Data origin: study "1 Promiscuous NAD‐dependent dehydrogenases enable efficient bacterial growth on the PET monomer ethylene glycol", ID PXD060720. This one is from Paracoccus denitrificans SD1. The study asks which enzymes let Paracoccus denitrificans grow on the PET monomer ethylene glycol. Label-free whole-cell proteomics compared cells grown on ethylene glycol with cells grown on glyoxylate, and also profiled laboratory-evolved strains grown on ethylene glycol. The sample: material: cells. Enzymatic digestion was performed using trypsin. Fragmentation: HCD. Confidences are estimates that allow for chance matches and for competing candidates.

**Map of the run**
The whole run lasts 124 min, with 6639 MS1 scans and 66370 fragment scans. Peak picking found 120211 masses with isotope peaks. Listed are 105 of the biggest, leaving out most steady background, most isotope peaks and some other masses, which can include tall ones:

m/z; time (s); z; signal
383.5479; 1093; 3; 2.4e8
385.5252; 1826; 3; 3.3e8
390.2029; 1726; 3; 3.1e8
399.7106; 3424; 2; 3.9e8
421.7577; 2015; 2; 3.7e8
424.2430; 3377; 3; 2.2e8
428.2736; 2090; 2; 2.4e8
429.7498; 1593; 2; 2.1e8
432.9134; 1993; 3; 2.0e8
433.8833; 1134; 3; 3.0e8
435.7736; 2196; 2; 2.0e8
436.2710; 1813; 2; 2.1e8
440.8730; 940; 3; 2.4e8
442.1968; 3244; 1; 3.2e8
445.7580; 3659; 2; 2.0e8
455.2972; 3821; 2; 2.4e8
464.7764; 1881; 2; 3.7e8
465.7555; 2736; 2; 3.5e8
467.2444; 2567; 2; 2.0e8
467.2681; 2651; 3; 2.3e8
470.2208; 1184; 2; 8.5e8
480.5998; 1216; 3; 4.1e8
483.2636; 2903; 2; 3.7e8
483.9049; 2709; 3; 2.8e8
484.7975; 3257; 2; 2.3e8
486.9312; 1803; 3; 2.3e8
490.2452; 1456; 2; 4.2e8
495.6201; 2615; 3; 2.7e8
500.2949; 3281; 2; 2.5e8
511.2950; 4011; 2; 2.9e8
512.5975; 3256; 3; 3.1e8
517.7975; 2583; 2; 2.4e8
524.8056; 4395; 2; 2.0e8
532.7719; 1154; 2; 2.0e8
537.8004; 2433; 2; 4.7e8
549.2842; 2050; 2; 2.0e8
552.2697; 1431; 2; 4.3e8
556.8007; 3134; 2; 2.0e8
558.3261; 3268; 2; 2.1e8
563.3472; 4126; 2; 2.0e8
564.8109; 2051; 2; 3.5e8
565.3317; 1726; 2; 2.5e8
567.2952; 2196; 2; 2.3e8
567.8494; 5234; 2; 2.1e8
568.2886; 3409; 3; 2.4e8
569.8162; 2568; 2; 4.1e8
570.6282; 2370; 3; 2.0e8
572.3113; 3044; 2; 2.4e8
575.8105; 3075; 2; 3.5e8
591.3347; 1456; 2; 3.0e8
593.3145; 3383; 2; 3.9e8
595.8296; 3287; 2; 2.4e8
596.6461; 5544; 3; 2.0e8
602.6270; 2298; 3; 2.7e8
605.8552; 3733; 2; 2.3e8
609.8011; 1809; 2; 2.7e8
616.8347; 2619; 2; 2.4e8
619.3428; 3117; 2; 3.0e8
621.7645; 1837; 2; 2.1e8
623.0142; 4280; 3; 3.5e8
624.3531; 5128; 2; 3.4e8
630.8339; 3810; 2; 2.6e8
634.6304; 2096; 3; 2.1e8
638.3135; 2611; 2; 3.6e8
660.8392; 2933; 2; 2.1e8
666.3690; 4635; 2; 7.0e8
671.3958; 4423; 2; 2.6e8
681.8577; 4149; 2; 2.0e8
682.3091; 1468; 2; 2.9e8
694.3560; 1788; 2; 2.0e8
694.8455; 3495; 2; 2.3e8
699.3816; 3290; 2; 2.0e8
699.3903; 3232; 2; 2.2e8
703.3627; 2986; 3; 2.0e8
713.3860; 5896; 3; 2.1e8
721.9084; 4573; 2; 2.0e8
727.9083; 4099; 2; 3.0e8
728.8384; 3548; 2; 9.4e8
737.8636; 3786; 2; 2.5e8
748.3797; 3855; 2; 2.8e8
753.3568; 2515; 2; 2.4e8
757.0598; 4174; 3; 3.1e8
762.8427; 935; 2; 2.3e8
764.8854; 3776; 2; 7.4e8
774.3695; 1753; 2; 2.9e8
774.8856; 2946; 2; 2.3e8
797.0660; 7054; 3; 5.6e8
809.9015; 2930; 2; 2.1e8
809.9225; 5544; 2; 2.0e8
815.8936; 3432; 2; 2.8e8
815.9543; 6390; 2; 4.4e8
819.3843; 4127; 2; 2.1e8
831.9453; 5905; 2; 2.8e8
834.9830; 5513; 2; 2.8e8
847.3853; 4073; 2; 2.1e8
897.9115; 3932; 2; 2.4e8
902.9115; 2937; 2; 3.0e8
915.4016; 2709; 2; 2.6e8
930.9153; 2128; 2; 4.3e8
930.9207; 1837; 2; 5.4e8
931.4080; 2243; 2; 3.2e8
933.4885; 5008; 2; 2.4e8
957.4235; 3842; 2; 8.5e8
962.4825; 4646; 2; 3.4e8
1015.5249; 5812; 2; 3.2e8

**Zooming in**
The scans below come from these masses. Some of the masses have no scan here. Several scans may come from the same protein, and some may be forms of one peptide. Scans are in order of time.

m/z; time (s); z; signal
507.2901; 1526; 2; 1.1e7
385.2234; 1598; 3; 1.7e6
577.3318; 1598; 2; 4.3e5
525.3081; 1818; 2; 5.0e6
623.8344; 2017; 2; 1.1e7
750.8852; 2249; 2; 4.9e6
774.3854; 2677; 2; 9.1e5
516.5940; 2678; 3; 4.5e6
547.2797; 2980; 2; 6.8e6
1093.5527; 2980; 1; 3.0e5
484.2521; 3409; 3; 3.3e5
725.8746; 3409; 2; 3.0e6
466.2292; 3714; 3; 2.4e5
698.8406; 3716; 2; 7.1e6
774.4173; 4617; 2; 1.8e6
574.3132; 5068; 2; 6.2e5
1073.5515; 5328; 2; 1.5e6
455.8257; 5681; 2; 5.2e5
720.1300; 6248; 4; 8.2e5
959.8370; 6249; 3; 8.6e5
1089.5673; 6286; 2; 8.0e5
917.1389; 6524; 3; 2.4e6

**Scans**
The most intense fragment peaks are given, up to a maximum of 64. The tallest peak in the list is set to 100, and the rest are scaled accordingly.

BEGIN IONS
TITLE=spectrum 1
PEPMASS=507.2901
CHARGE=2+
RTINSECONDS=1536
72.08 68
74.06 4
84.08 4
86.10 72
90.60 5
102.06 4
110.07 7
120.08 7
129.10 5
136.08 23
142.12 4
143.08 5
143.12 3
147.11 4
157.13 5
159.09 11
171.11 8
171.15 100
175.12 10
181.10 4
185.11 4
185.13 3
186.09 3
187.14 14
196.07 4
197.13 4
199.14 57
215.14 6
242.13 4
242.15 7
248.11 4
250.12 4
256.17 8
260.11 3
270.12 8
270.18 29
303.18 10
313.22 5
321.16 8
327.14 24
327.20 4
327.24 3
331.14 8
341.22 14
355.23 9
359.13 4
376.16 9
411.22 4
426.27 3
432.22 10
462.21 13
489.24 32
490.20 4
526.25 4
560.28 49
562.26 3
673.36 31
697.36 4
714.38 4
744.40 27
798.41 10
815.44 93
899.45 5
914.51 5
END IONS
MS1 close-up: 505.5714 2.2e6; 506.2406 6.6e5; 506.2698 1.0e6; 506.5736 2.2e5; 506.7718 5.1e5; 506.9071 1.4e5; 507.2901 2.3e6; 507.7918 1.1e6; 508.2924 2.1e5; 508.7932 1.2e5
Rank 1: VVAALAGEGAR (0.99)
From: ATP-dependent protease ATPase subunit HslU (hslU, A1B5T0)
Fragment matches: Imm-V (72.08) | Imm-L/I (86.10) | Imm-E (102.06) | internal-AA (143.08) | internal-VA-CO (143.12) | internal-AL-CO (157.13) | internal-VA (171.11) | a2 (171.15) | y1 (175.12) | internal-AL (185.13) | b2 (199.14) | internal-VAA (242.15) | internal-AAL (256.17) | b3 (270.18) | y3 (303.18) | a4 (313.22) | internal-AALA (327.20) | b4 (341.22) | internal-VAAL (355.23) | y4 (432.22) | y5 (489.24) | y6 (560.28) | y7 (673.36) | y8 (744.40) | y9-NH3 (798.41) | y9 (815.44) | y10 (914.51)

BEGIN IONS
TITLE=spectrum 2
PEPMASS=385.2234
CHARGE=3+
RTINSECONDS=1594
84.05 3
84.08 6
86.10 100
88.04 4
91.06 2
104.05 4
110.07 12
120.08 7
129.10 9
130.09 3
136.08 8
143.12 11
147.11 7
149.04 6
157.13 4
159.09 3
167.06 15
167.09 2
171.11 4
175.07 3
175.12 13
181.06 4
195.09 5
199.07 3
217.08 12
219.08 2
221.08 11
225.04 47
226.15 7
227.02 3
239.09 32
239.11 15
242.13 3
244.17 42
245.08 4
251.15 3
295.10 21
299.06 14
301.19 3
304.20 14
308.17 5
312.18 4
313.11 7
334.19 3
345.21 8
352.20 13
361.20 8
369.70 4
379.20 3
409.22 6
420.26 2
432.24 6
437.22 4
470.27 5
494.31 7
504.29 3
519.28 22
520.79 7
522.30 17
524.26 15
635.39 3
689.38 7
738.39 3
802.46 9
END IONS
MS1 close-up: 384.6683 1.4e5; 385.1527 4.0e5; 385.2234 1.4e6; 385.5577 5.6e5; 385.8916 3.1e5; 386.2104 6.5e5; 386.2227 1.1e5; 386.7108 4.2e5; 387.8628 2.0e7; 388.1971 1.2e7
Rank 1: LTHLGISSTPK (0.99)
From: Binding-protein-dependent transport systems inner membrane component (Pden_1900, A1B3A1)
Fragment matches: Imm-K-NH3 (84.08) | Imm-L/I (86.10) | Imm-H (110.07) | y1-H2O (129.10) | y1-NH3 (130.09) | internal-LG-CO (143.12) | y1 (147.11) | internal-LG (171.11) | internal-SS (175.07) | y2-H2O (226.15) | internal-TH (239.11) | y2 (244.17) | internal-HL (251.15) | y6-NH3++ (308.17) | b3-H2O (334.19) | y3 (345.21) | b3 (352.20) | internal-THLG (409.22) | y4 (432.24) | y9++ (470.27) | a5 (494.31) | b5-H2O (504.29) | y5 (519.28) | y10++ (520.79) | b5 (522.30) | b6 (635.39) | y7 (689.38) | y8 (802.46)

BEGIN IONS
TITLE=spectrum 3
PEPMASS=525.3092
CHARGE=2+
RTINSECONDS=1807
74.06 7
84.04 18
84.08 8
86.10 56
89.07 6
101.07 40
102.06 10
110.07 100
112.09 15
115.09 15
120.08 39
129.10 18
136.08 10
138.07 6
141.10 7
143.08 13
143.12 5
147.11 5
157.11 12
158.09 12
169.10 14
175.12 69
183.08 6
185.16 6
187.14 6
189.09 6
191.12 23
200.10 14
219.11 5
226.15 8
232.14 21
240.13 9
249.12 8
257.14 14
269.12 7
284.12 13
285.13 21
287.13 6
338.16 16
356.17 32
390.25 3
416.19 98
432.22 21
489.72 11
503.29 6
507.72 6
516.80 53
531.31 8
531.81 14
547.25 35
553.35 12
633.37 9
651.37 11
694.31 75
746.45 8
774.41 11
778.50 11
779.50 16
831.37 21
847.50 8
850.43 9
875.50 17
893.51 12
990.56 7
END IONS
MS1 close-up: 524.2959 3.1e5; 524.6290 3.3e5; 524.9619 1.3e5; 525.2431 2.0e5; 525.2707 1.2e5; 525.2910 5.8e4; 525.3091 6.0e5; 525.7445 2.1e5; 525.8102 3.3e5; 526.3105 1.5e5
Rank 1: RLYTVIER (0.99)
From: ATP-dependent protease ATPase subunit HslU (hslU, A1B5T0)
Fragment matches: Imm-T (74.06) | Imm-E-H2O (84.04) | Imm-L/I (86.10) | Imm-E (102.06) | Imm-R-NH3 (112.09) | Imm-Y (136.08) | y1-H2O (157.11) | y1-NH3 (158.09) | y1 (175.12) | y2-NH3 (287.13) | prec-NH3++ (516.80) | b5 (633.37) | b6 (746.45) | a7 (847.50) | b7 (875.50) | y7 (893.51)

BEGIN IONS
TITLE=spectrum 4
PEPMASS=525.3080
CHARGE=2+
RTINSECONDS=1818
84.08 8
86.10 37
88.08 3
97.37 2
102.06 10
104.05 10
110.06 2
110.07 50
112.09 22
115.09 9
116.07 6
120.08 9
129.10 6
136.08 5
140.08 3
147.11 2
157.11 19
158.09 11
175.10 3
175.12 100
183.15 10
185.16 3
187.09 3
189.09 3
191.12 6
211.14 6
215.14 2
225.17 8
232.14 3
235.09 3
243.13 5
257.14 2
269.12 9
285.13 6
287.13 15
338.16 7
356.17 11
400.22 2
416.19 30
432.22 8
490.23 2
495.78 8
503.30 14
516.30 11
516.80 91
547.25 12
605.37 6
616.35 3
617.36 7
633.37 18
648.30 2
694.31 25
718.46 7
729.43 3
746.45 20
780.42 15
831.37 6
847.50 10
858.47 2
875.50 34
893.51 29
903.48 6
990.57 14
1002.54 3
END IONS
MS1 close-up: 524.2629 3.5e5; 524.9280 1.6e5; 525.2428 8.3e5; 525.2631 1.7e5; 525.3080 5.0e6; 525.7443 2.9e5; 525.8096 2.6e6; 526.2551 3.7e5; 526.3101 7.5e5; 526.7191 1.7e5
Same precursor as scan 3 and at about the same time. Recurring here: that scan's b5, b6, b7, y1 and y7.
Rank 1: RLYTVIER (0.99)
From: ATP-dependent protease ATPase subunit HslU (hslU, A1B5T0)
Fragment matches: Imm-L/I (86.10) | Imm-E (102.06) | Imm-R-NH3 (112.09) | Imm-Y (136.08) | y1-H2O (157.11) | y1-NH3 (158.09) | y1 (175.12) | internal-IE-CO (215.14) | internal-IE (243.13) | y2-NH3 (287.13) | y3-NH3 (400.22) | prec-H2O++ (516.30) | prec-NH3++ (516.80) | b5-NH3 (616.35) | y5 (617.36) | b5 (633.37) | a6 (718.46) | b6-NH3 (729.43) | b6 (746.45) | y6 (780.42) | a7 (847.50) | b7-NH3 (858.47) | b7 (875.50) | y7 (893.51)

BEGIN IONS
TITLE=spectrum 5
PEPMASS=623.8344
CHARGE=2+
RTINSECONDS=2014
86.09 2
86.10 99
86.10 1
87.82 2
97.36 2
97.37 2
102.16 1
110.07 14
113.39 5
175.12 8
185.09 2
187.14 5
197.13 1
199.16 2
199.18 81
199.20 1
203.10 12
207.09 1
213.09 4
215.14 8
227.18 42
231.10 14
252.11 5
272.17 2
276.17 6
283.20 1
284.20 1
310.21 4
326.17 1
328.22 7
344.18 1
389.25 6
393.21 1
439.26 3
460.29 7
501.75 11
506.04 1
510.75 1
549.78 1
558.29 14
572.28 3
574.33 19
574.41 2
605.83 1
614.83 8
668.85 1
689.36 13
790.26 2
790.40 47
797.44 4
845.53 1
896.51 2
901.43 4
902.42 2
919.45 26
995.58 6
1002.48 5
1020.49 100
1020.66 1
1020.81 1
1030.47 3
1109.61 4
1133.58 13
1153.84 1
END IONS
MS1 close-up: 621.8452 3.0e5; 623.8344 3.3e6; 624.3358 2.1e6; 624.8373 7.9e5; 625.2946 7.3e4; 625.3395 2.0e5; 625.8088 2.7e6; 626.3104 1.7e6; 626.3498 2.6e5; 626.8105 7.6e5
Rank 1: ILTETDNALTR (0.99)
From: ATP-dependent protease ATPase subunit HslU (hslU, A1B5T0)
Fragment matches: Imm-L/I (86.10) | y1 (175.12) | internal-LT-CO (187.14) | internal-LT-H2O (197.13) | a2 (199.18) | internal-TE-CO (203.10) | internal-TE-H2O (213.09) | internal-LT (215.14) | b2 (227.18) | internal-TE (231.10) | y2 (276.17) | b3-H2O (310.21) | internal-LTE-H2O (326.17) | b3 (328.22) | internal-LTE (344.18) | y3 (389.25) | b4-H2O (439.26) | y4 (460.29) | y9-H2O++ (501.75) | y9++ (510.75) | y10-H2O++ (558.29) | y5 (574.33) | prec-H2O++ (614.83) | y6 (689.36) | y7 (790.40) | y8-H2O (901.43) | y8-NH3 (902.42) | y8 (919.45) | y9-H2O (1002.48) | y9 (1020.49) | y10 (1133.58)

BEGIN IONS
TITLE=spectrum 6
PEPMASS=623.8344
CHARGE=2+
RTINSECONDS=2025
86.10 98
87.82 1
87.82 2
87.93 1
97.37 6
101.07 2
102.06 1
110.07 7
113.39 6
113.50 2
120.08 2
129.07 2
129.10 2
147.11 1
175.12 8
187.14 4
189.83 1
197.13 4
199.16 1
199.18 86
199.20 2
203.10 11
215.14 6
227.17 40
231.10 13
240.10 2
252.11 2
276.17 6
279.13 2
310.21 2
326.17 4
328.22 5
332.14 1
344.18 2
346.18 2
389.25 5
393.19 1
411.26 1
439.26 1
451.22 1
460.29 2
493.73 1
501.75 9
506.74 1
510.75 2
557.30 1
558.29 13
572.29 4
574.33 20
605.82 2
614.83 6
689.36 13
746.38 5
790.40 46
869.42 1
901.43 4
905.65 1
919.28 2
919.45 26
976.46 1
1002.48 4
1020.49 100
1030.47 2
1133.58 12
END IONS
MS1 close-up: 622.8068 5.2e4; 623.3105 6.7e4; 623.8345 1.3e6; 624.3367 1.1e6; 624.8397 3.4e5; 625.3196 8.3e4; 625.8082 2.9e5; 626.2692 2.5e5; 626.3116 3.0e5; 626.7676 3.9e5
The same precursor as scan 5 and at about the same time. The peaks in common include that scan's y4, y5, y6, y7, y8, y9, y9++ and y10.
Rank 1: ILTETDNALTR (0.99)
From: ATP-dependent protease ATPase subunit HslU (hslU, A1B5T0)
Fragment matches: Imm-L/I (86.10) | Imm-E (102.06) | y1 (175.12) | internal-LT-CO (187.14) | internal-LT-H2O (197.13) | a2 (199.18) | internal-TE-CO (203.10) | internal-LT (215.14) | b2 (227.17) | internal-TE (231.10) | y2 (276.17) | b3-H2O (310.21) | b3 (328.22) | internal-TET (332.14) | y3 (389.25) | b4-H2O (439.26) | y8-H2O++ (451.22) | y4 (460.29) | y9-H2O++ (501.75) | y9++ (510.75) | y5-NH3 (557.30) | y10-H2O++ (558.29) | y5 (574.33) | prec-H2O++ (614.83) | y6 (689.36) | y7 (790.40) | y8-H2O (901.43) | y8 (919.45) | y9-H2O (1002.48) | y9 (1020.49) | y10 (1133.58)

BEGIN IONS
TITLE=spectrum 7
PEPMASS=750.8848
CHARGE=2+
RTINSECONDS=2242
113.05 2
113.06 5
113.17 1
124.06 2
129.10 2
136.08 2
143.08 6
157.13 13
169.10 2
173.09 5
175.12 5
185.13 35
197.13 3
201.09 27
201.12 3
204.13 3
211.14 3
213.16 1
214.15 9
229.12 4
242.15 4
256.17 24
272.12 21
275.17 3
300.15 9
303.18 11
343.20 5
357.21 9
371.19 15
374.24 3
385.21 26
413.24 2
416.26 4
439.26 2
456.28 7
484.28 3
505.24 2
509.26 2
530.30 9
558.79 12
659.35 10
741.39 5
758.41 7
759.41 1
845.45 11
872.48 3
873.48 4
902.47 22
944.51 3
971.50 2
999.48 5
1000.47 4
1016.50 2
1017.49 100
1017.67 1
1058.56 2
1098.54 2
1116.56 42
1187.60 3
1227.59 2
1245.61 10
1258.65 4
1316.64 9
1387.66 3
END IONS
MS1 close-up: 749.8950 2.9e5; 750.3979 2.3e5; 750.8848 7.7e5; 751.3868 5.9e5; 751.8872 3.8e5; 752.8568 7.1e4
Rank 1: IAAEVN(deam)GSVENIGAR (0.99)
From: ATP-dependent protease ATPase subunit HslU (hslU, A1B5T0)
Fragment matches: internal-AA (143.08) | a2 (157.13) | internal-AE-CO (173.09) | y1 (175.12) | b2 (185.13) | internal-AE (201.09) | internal-EV-CO (201.12) | internal-EV (229.12) | internal-IGA (242.15) | b3 (256.17) | internal-AAE (272.12) | internal-AEV (300.15) | y3 (303.18) | a4 (357.21) | internal-AAEV (371.19) | b4 (385.21) | y4 (416.26) | a5 (456.28) | b5 (484.28) | y10++ (509.26) | y5 (530.30) | y11++ (558.79) | y6 (659.35) | y7-NH3 (741.39) | y7 (758.41) | y8 (845.45) | y9 (902.47) | y10-H2O (999.48) | y10-NH3 (1000.47) | y10 (1017.49) | y11 (1116.56) | y12-H2O (1227.59) | y12 (1245.61) | y13 (1316.64)

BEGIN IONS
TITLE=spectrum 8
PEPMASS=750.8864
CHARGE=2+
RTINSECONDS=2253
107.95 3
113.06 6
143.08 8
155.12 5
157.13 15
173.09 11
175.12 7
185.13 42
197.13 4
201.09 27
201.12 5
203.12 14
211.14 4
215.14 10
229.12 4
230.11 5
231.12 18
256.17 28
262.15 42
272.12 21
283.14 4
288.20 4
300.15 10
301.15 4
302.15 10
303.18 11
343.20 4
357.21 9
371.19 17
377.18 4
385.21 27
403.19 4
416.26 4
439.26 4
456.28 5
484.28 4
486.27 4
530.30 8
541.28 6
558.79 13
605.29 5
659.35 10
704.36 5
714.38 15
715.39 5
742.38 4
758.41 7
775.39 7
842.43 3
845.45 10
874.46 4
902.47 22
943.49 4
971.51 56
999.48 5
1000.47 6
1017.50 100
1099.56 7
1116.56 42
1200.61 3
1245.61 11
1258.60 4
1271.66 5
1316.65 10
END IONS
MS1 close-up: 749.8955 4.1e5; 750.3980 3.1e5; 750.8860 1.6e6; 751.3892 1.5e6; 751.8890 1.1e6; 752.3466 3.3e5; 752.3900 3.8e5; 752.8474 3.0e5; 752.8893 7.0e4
The same precursor as scan 7 and at about the same time. The peaks in common include that scan's y7, y8, y9, y10, y11, y11++, y12 and y13.
Rank 1: IAAEVN(deam)GSVENIGAR (0.99)
From: ATP-dependent protease ATPase subunit HslU (hslU, A1B5T0)
Fragment matches: internal-AA (143.08) | a2 (157.13) | internal-AE-CO (173.09) | y1 (175.12) | b2 (185.13) | internal-AE (201.09) | internal-EV-CO (201.12) | internal-EV (229.12) | b3 (256.17) | internal-AAE (272.12) | internal-AEV (300.15) | y3 (303.18) | a4 (357.21) | internal-AAEV (371.19) | b4 (385.21) | y4 (416.26) | a5 (456.28) | b5 (484.28) | y5 (530.30) | y11++ (558.79) | y6 (659.35) | y7 (758.41) | b9 (842.43) | y8 (845.45) | y9 (902.47) | y10-H2O (999.48) | y10-NH3 (1000.47) | y10 (1017.50) | y11 (1116.56) | y12 (1245.61) | y13 (1316.65)

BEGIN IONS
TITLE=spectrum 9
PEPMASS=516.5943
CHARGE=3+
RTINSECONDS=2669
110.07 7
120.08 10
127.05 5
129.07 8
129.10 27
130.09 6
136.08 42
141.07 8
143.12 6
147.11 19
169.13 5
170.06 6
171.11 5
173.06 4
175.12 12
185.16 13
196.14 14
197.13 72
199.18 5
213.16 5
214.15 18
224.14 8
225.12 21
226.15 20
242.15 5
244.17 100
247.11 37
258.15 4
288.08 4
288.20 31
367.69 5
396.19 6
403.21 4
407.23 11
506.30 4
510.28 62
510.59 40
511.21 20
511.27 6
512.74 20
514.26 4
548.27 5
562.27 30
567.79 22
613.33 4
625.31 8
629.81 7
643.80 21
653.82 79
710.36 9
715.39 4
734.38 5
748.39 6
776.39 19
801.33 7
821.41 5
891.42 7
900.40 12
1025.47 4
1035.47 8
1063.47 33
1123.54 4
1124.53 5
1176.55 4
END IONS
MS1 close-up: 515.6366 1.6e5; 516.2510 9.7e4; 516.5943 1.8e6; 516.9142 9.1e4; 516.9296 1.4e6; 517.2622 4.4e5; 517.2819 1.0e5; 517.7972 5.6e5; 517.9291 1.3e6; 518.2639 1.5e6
Rank 1: QLGDDLRDEVYPK (0.99)
From: ATP-dependent protease ATPase subunit HslU (hslU, A1B5T0)
Fragment matches: y1-H2O (129.10) | y1-NH3 (130.09) | Imm-Y (136.08) | internal-LG-CO (143.12) | y1 (147.11) | internal-LG (171.11) | internal-GD (173.06) | a2 (214.15) | b2-H2O (224.14) | b2-NH3 (225.12) | y2-H2O (226.15) | b2 (242.15) | y2 (244.17) | internal-GDD (288.08) | b4-H2O (396.19) | y3 (407.23) | y4 (506.30) | y8++ (510.28) | prec-H2O+++ (510.59) | b9-H2O++ (512.74) | internal-LRDE (514.26) | b10-H2O++ (562.27) | y9++ (567.79) | y10++ (625.31) | b11-H2O++ (643.80) | y11++ (653.82) | y12++ (710.36) | b10-H2O (1123.54) | b10-NH3 (1124.53)

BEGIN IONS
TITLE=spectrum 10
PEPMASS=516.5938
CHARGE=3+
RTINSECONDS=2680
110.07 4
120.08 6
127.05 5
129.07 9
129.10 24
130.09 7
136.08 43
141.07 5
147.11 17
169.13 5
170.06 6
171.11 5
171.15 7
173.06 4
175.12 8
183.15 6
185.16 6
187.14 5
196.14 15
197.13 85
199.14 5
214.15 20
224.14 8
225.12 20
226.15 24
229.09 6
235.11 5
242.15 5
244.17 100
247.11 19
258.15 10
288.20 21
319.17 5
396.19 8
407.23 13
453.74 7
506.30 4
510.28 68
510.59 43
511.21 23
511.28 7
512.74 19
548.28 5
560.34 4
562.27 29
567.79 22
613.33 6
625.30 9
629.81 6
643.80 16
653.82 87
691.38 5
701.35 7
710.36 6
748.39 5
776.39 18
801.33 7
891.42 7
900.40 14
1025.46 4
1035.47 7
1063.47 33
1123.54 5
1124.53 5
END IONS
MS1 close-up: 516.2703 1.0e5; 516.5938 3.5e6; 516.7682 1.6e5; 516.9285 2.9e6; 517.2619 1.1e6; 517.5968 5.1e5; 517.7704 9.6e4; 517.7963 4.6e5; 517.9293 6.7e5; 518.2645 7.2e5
The same precursor as scan 9 and at about the same time. Recurring here: that scan's y2, y3, y4, y8++, y9++, y10++, y11++ and y12++.
Rank 1: QLGDDLRDEVYPK (0.99)
From: ATP-dependent protease ATPase subunit HslU (hslU, A1B5T0)
Fragment matches: y1-H2O (129.10) | y1-NH3 (130.09) | Imm-Y (136.08) | y1 (147.11) | internal-LG (171.11) | internal-GD (173.06) | a2 (214.15) | b2-H2O (224.14) | b2-NH3 (225.12) | y2-H2O (226.15) | b2 (242.15) | y2 (244.17) | b4-H2O (396.19) | y3 (407.23) | y7++ (453.74) | y4 (506.30) | y8++ (510.28) | prec-H2O+++ (510.59) | b9-H2O++ (512.74) | b10-H2O++ (562.27) | y9++ (567.79) | y10++ (625.30) | b11-H2O++ (643.80) | y11++ (653.82) | y12-H2O++ (701.35) | y12++ (710.36) | b10-H2O (1123.54) | b10-NH3 (1124.53)

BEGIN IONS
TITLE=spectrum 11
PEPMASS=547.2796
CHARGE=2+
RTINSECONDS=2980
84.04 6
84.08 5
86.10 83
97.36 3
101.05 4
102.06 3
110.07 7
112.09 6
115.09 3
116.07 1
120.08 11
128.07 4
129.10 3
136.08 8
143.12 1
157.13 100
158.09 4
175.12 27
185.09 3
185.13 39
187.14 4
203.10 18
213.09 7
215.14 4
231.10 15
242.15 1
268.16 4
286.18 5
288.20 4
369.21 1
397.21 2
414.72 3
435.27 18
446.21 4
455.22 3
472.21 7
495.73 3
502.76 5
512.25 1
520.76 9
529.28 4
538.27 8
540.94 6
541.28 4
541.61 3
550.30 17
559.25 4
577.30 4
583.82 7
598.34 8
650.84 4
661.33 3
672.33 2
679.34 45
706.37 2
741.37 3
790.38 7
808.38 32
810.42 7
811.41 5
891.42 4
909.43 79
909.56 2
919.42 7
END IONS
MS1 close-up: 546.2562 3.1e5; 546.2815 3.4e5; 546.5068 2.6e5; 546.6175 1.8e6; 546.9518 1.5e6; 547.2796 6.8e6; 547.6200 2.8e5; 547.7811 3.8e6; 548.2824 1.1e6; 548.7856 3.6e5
Rank 1: ALTEEDFIR (0.99)
From: ATP-dependent protease ATPase subunit HslU (hslU, A1B5T0)
Fragment matches: Imm-E-H2O (84.04) | Imm-L/I (86.10) | Imm-E (102.06) | Imm-R-NH3 (112.09) | Imm-F (120.08) | a2 (157.13) | y1-NH3 (158.09) | y1 (175.12) | b2 (185.13) | internal-LT-CO (187.14) | internal-TE-CO (203.10) | internal-TE-H2O (213.09) | internal-LT (215.14) | internal-TE (231.10) | b3-H2O (268.16) | b3 (286.18) | y2 (288.20) | b4-H2O (397.21) | y3 (435.27) | y7-H2O++ (446.21) | y7++ (455.22) | y8-H2O++ (502.76) | prec-H2O++ (538.27) | y4 (550.30) | y5-H2O (661.33) | y5 (679.34) | y6 (808.38) | y7-H2O (891.42) | y7 (909.43)
Another precursor seems to contribute: RAEDSLRPDLFYR [z=3] - b4 (472.21) | b5 (559.25) | y4 (598.34) | b6 (672.33) | y6 (810.42)

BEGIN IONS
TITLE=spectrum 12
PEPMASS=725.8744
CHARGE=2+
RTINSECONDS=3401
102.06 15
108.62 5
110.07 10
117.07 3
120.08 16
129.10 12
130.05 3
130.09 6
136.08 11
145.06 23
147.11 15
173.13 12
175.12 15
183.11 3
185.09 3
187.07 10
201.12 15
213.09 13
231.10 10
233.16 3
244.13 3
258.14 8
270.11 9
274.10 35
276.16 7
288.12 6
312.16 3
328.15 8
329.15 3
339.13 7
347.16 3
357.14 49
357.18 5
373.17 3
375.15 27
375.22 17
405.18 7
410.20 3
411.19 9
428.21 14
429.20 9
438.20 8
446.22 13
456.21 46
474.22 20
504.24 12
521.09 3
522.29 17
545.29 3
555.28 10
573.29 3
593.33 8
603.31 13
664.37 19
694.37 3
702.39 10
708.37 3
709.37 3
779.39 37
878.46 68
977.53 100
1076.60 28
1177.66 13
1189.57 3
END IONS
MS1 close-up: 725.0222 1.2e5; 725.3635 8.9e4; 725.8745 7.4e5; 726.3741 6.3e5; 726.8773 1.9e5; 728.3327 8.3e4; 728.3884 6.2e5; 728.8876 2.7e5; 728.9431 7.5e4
Rank 1: SGETVVVDAAFVEK (0.99)
From: ATP-dependent protease ATPase subunit HslU (hslU, A1B5T0)
Fragment matches: Imm-E (102.06) | a2 (117.07) | Imm-F (120.08) | y1-H2O (129.10) | y1-NH3 (130.09) | b2 (145.06) | y1 (147.11) | internal-TV-CO (173.13) | internal-TV-H2O (183.11) | internal-GE (187.07) | internal-TV (201.12) | internal-ET-H2O (213.09) | internal-ET (231.10) | y2-H2O (258.14) | internal-GET-H2O (270.11) | b3 (274.10) | y2 (276.16) | internal-GET (288.12) | a4 (347.16) | b4-H2O (357.14) | internal-VDAA (357.18) | b4 (375.15) | y3 (375.22) | internal-DAAF (405.18) | a5 (446.22) | b5-H2O (456.21) | b5 (474.22) | y4 (522.29) | a6 (545.29) | b6-H2O (555.28) | b6 (573.29) | y5 (593.33) | y6 (664.37) | y7 (779.39) | y8 (878.46) | y9 (977.53) | y10 (1076.60)

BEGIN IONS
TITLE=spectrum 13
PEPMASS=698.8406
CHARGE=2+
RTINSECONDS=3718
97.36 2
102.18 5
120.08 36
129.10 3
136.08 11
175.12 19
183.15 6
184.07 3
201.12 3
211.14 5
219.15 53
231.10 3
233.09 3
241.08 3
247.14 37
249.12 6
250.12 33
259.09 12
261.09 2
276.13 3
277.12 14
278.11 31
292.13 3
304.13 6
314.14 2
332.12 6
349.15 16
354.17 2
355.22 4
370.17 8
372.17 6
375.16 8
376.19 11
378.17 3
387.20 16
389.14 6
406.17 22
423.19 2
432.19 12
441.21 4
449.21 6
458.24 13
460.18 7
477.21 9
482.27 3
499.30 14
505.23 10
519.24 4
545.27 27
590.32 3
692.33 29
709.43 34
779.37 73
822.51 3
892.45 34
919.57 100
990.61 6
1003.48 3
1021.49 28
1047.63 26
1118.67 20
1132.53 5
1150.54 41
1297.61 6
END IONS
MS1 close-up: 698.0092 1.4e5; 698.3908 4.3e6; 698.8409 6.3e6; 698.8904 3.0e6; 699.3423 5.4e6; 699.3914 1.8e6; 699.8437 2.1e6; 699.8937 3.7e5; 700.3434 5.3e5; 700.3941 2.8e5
Rank 1: VFEELSFSAPDR (0.99)
From: ATP-dependent protease ATPase subunit HslU (hslU, A1B5T0)
Fragment matches: Imm-F (120.08) | y1 (175.12) | internal-LS (201.12) | a2 (219.15) | internal-EE-CO (231.10) | internal-EE-H2O (241.08) | b2 (247.14) | internal-FE-CO (249.12) | internal-EE (259.09) | internal-FE (277.12) | internal-EEL-H2O (354.17) | y3-NH3 (370.17) | internal-EEL (372.17) | b3 (376.19) | y3 (387.20) | y4-NH3 (441.21) | y4 (458.24) | b4 (505.23) | internal-FEEL (519.24) | y5 (545.27) | y6 (692.33) | y7 (779.37) | y8 (892.45) | y9-H2O (1003.48) | y9 (1021.49) | y10-H2O (1132.53) | y10 (1150.54) | y11 (1297.61)

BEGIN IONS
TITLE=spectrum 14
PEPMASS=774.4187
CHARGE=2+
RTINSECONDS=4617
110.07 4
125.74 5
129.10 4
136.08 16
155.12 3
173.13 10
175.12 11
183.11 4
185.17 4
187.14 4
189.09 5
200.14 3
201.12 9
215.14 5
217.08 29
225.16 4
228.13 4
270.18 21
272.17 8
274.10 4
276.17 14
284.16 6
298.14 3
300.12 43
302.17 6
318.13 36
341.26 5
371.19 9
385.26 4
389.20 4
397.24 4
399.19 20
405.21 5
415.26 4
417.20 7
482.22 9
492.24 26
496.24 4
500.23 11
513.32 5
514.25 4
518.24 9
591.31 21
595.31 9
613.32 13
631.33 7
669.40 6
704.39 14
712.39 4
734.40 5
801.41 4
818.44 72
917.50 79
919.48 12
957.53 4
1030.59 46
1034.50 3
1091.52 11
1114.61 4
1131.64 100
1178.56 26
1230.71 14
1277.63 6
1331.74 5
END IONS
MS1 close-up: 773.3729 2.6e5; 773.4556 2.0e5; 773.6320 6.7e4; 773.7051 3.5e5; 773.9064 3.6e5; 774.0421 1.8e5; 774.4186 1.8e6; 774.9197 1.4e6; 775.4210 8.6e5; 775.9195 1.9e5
Rank 1: TDTVTLVNLVSETR (0.99)
From: Lipid-A-disaccharide synthase (Pden_3909, A1B8Y1)
Fragment matches: internal-TV-CO (173.13) | y1 (175.12) | internal-TV-H2O (183.11) | internal-TL-CO (187.14) | a2 (189.09) | internal-NL-CO (200.14) | internal-TV (201.12) | internal-TL (215.14) | b2 (217.08) | internal-NL (228.13) | y2 (276.17) | internal-TVT-H2O (284.16) | b3-H2O (300.12) | internal-TVT (302.17) | b3 (318.13) | a4 (389.20) | b4-H2O (399.19) | y3 (405.21) | internal-TVTL (415.26) | b4 (417.20) | y4 (492.24) | b5-H2O (500.23) | b5 (518.24) | y5 (591.31) | b6-H2O (613.32) | b6 (631.33) | y6 (704.39) | b7-H2O (712.39) | y7-NH3 (801.41) | y7 (818.44) | y8 (917.50) | b9 (957.53) | y9 (1030.59) | y10-NH3 (1114.61) | y10 (1131.64) | y11 (1230.71) | y12 (1331.74)

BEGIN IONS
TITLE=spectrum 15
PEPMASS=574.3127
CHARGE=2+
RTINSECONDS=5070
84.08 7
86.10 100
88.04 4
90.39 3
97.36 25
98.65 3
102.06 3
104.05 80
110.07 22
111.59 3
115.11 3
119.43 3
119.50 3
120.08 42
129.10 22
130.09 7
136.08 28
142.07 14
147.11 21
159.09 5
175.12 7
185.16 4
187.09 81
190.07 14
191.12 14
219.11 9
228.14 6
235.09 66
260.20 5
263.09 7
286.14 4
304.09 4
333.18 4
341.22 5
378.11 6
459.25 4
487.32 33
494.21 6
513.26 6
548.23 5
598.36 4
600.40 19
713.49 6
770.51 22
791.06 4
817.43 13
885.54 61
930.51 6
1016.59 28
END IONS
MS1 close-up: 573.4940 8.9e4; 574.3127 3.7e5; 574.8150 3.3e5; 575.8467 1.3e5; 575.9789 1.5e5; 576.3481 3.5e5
Rank 1: MMDGLIGGILK (0.99)
From: Binding-protein-dependent transport systems inner membrane component (Pden_1900, A1B3A1)
Fragment matches: Imm-K-NH3 (84.08) | Imm-L/I (86.10) | Imm-D (88.04) | Imm-M (104.05) | y1-H2O (129.10) | y1-NH3 (130.09) | y1 (147.11) | internal-IGG (228.14) | a2 (235.09) | y2 (260.20) | b2 (263.09) | internal-DGL (286.14) | internal-MDG (304.09) | internal-GLIG (341.22) | b3 (378.11) | y5 (487.32) | b5 (548.23) | y6 (600.40) | y7 (713.49) | y8 (770.51) | y9 (885.54) | y10 (1016.59)

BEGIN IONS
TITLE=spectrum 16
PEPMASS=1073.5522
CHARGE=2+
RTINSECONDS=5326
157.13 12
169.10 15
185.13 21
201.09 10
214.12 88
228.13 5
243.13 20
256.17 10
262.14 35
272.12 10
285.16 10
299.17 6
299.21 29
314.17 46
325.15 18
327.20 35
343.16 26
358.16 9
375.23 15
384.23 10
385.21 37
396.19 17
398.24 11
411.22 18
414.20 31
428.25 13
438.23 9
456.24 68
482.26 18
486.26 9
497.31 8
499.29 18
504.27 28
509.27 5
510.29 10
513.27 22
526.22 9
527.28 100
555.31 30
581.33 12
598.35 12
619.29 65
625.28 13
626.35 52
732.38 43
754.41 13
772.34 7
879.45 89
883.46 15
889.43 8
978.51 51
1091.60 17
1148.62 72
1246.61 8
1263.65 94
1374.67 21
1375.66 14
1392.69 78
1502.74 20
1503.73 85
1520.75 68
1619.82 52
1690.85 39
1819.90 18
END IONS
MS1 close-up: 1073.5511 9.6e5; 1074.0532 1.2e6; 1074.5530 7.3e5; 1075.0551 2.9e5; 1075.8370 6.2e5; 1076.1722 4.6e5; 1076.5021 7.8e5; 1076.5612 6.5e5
Rank 1: AAALEAVQEN(deam)GIVFIDEIDK (0.99)
From: ATP-dependent protease ATPase subunit HslU (hslU, A1B5T0)
Fragment matches: internal-AL-CO (157.13) | internal-AL (185.13) | internal-EA (201.09) | b3 (214.12) | internal-VQ (228.13) | internal-LE (243.13) | internal-AAL (256.17) | y2 (262.14) | a4 (299.21) | internal-ALE (314.17) | b4 (327.20) | internal-IDE (358.16) | y3 (375.23) | internal-AALE (385.21) | a5 (428.25) | b5-H2O (438.23) | b5 (456.24) | y4-H2O (486.26) | a6 (499.29) | y4 (504.27) | b6-H2O (509.27) | b6 (527.28) | a7 (598.35) | y5 (619.29) | b7 (626.35) | y6 (732.38) | b8 (754.41) | y7 (879.45) | b9 (883.46) | y8 (978.51) | y9 (1091.60) | y10 (1148.62) | y11-NH3 (1246.61) | y11 (1263.65) | y12-H2O (1374.67) | y12-NH3 (1375.66) | y12 (1392.69) | y13-H2O (1502.74) | y13-NH3 (1503.73) | y13 (1520.75) | y14 (1619.82) | y15 (1690.85) | y16 (1819.90)

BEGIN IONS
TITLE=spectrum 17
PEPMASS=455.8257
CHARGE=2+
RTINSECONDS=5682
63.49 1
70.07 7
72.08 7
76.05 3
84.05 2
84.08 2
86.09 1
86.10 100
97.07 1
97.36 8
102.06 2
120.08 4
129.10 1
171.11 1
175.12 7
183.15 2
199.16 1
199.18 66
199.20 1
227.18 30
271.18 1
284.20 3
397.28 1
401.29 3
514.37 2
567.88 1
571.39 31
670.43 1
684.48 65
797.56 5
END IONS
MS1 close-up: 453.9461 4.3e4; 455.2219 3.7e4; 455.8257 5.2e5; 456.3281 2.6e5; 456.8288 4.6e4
Rank 1: LIIGLLLR (0.99)
From: Lipid-A-disaccharide synthase (Pden_3909, A1B8Y1)
Fragment matches: Imm-L/I (86.10) | internal-IG (171.11) | y1 (175.12) | a2 (199.18) | b2 (227.18) | y2-NH3 (271.18) | internal-IIG (284.20) | b4 (397.28) | y3 (401.29) | y4 (514.37) | y5 (571.39) | y6 (684.48) | y7 (797.56)

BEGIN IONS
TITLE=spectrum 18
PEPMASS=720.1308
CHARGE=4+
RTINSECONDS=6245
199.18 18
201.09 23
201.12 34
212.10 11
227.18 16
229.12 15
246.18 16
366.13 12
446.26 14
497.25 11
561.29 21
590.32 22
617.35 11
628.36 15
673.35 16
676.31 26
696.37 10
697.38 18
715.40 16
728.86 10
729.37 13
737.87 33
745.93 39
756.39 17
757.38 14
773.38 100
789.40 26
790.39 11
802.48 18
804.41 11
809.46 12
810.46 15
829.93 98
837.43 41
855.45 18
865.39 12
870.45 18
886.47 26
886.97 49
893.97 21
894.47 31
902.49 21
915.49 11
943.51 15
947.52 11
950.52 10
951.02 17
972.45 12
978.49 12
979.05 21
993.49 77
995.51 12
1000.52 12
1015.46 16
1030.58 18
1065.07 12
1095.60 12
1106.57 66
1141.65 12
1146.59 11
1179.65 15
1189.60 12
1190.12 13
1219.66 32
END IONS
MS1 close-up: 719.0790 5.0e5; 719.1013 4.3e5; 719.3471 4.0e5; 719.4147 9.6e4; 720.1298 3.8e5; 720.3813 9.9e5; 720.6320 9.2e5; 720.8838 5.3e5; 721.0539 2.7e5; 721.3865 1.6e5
Rank 1: KLSVAESYDLLIAEEADKLLDDEAVK (0.99)
From: ATP-dependent protease ATPase subunit HslU (hslU, A1B5T0)
Fragment matches: internal-LL-CO (199.18) | internal-AE (201.09) | internal-LS (201.12) | internal-LL (227.18) | internal-DL (229.12) | y2 (246.18) | internal-SYD (366.13) | y4 (446.26) | b9++ (497.25) | y5 (561.29) | b6 (628.36) | y12++ (673.35) | y6 (676.31) | b7-H2O (697.38) | b7 (715.40) | y13-H2O++ (728.86) | y13-H2O++ M+1 (729.37) | y13++ (737.87) | y14++ (773.38) | y7 (789.40) | y15++ (829.93) | y16++ (886.47) | y16++ M+1 (886.97) | y8 (902.49) | b9 (993.49) | y18++ (1000.52) | y9 (1030.58) | b10 (1106.57) | b11 (1219.66)

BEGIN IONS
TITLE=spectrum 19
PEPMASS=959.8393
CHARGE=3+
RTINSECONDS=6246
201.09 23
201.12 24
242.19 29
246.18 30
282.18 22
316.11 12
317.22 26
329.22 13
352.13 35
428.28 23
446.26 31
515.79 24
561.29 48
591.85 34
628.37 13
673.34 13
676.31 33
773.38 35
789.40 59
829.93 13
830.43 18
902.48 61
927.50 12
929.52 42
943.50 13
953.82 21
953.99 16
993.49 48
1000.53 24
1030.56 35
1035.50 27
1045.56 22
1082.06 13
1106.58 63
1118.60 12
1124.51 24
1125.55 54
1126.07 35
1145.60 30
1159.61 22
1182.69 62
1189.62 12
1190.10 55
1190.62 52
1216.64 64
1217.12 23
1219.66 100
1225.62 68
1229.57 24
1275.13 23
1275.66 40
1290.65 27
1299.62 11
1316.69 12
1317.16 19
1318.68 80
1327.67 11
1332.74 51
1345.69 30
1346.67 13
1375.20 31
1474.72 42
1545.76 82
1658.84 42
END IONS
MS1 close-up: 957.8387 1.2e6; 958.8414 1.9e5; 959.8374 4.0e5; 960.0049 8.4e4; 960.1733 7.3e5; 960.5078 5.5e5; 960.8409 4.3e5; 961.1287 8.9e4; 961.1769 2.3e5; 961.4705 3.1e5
Same neutral mass as scan 18, at another charge and at about the same time. Recurring here: that scan's y6, y7, y8, y9, y12++, y14++, y15++ and y18++.
Rank 1: KLSVAESYDLLIAEEADKLLDDEAVK (0.99)
From: ATP-dependent protease ATPase subunit HslU (hslU, A1B5T0)
Fragment matches: internal-AE (201.09) | internal-LS (201.12) | b2 (242.19) | y2 (246.18) | internal-EAD (316.11) | y3 (317.22) | b3 (329.22) | b4 (428.28) | y4 (446.26) | y9++ (515.79) | y5 (561.29) | b6 (628.37) | y12++ (673.34) | y6 (676.31) | y14++ (773.38) | y7 (789.40) | y15++ (829.93) | y15++ M+1 (830.43) | y8 (902.48) | prec-H2O+++ (953.82) | b9 (993.49) | y18++ (1000.53) | y9 (1030.56) | y19++ (1082.06) | b10 (1106.58) | y10 (1145.60) | y21++ (1190.10) | y11 (1216.64) | b11 (1219.66) | y22++ (1225.62) | y23++ (1275.13) | y24++ (1318.68) | y12-H2O (1327.67) | b12 (1332.74) | y12 (1345.69) | y25++ (1375.20) | y13 (1474.72) | y14 (1545.76) | y15 (1658.84)

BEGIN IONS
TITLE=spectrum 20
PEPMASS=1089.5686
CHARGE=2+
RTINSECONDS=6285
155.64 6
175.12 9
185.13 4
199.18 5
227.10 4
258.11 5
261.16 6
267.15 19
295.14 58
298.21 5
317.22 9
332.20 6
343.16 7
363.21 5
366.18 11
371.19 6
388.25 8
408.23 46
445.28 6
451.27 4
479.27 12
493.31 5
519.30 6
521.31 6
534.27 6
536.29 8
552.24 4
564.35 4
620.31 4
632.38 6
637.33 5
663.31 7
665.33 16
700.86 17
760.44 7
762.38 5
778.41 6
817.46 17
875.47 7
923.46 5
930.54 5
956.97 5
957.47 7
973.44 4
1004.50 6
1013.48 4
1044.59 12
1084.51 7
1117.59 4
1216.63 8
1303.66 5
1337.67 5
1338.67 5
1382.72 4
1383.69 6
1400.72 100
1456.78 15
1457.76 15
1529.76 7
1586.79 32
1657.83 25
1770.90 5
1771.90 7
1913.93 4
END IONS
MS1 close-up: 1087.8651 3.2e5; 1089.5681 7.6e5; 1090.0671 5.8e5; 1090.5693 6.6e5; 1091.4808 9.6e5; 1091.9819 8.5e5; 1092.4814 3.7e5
Rank 1: FFLIAGEPSGDNLGGALMAGLK (0.99)
From: Lipid-A-disaccharide synthase (Pden_3909, A1B8Y1)
Fragment matches: internal-IA (185.13) | internal-EP (227.10) | internal-AGE (258.11) | internal-FL (261.16) | a2 (267.15) | b2 (295.14) | internal-LIA (298.21) | y3 (317.22) | internal-DNL (343.16) | internal-IAGE (371.19) | y4 (388.25) | b3 (408.23) | internal-FLIA (445.28) | a4 (493.31) | y5 (519.30) | b4 (521.31) | y6 (632.38) | y15++ (700.86) | y8 (760.44) | b7 (778.41) | y9 (817.46) | b8 (875.47) | y10 (930.54) | y11 (1044.59) | y13 (1216.63) | y14 (1303.66) | y15-H2O (1382.72) | y15-NH3 (1383.69) | y15 (1400.72) | y16 (1529.76) | y17 (1586.79) | y18 (1657.83) | y19 (1770.90) | y19 M+1 (1771.90)

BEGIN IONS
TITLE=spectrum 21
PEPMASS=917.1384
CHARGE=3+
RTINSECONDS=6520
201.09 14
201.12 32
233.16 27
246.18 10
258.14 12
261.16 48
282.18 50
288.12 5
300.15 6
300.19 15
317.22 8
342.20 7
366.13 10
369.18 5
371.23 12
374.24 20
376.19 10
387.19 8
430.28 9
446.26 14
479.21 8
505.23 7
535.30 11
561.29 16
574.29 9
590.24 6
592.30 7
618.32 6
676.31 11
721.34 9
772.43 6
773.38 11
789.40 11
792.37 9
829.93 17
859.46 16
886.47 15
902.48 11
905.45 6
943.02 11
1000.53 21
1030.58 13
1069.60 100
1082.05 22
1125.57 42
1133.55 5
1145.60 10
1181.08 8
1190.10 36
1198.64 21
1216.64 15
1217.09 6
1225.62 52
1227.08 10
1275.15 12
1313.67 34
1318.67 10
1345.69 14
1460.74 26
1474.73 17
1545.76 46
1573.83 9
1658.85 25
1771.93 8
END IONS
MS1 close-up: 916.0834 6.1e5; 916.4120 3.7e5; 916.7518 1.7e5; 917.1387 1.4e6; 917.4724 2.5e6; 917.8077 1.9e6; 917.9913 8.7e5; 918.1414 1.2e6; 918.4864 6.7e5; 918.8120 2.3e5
Relative to scan 18, this peptide measures about 128.10 Da lighter. Recurring here: scan 18's y6, y7, y8, y9, y14++, y15++, y16++ and y18++.
Rank 1: LSVAESYDLLIAEEADKLLDDEAVK (0.99)
From: ATP-dependent protease ATPase subunit HslU (hslU, A1B5T0)
Fragment matches: internal-AE (201.09) | b2 (201.12) | y2 (246.18) | internal-SVA (258.14) | b3-H2O (282.18) | internal-AES (288.12) | internal-VAE (300.15) | b3 (300.19) | y3 (317.22) | internal-DLL (342.20) | internal-SYD (366.13) | b4 (371.23) | internal-SVAE (387.19) | y4 (446.26) | internal-SYDL (479.21) | y5 (561.29) | y6 (676.31) | y14++ (773.38) | y7 (789.40) | y15++ (829.93) | y16++ (886.47) | y8 (902.48) | y17++ (943.02) | y18++ (1000.53) | y9 (1030.58) | y19++ (1082.05) | y20++ (1125.57) | y10 (1145.60) | y21-H2O++ (1181.08) | y21++ (1190.10) | y11-H2O (1198.64) | y11 (1216.64) | b22++ (1217.09) | y22++ (1225.62) | y23++ (1275.15) | y24++ (1318.67) | y12 (1345.69) | y13 (1474.73) | y14 (1545.76) | y15 (1658.85) | y16 (1771.93)

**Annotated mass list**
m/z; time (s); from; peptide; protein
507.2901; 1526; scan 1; VVAALAGEGAR; hslU
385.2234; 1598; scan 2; LTHLGISSTPK; Binding-protein-dependent transport systems inner membrane component (A1B3A1)
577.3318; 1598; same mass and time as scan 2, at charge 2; LTHLGISSTPK; Binding-protein-dependent transport systems inner membrane component (A1B3A1)
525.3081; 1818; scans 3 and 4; RLYTVIER; hslU
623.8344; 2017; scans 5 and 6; ILTETDNALTR; hslU
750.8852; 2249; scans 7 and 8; IAAEVN(deam)GSVENIGAR; hslU
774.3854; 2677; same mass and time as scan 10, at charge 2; QLGDDLRDEVYPK; hslU
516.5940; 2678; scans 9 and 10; QLGDDLRDEVYPK; hslU
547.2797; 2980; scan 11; ALTEEDFIR; hslU
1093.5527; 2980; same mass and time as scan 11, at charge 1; ALTEEDFIR; hslU
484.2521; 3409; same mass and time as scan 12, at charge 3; SGETVVVDAAFVEK; hslU
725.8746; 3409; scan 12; SGETVVVDAAFVEK; hslU
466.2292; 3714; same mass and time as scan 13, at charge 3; VFEELSFSAPDR; hslU
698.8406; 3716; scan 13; VFEELSFSAPDR; hslU
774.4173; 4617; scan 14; TDTVTLVNLVSETR; Lipid-A-disaccharide synthase (A1B8Y1)
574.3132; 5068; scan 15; MMDGLIGGILK; Binding-protein-dependent transport systems inner membrane component (A1B3A1)
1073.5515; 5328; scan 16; AAALEAVQEN(deam)GIVFIDEIDK; hslU
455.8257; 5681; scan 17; LIIGLLLR; Lipid-A-disaccharide synthase (A1B8Y1)
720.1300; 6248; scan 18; KLSVAESYDLLIAEEADKLLDDEAVK; hslU
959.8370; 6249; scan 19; KLSVAESYDLLIAEEADKLLDDEAVK; hslU
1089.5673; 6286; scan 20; FFLIAGEPSGDNLGGALMAGLK; Lipid-A-disaccharide synthase (A1B8Y1)
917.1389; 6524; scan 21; LSVAESYDLLIAEEADKLLDDEAVK; hslU

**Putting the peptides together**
- Scans 1, 3, 4, 5, 6, 7, 8, 9, 10, 11, 12, 13, 16, 18, 19 and 21: 11 peptides of ATP-dependent protease ATPase subunit HslU (hslU, A1B5T0). These scans cover residues 39-51, 131-141, 207-252, 326-345 and 371-419 of its 435 residues.
- Scans 2 and 15: 2 peptides of Binding-protein-dependent transport systems inner membrane component (Pden_1900, A1B3A1). These scans cover residues 40-50 and 177-187 of its 283 residues.
- Scans 14, 17 and 20: 3 peptides of Lipid-A-disaccharide synthase (Pden_3909, A1B8Y1). These scans cover residues 3-24 and 297-318 of its 387 residues.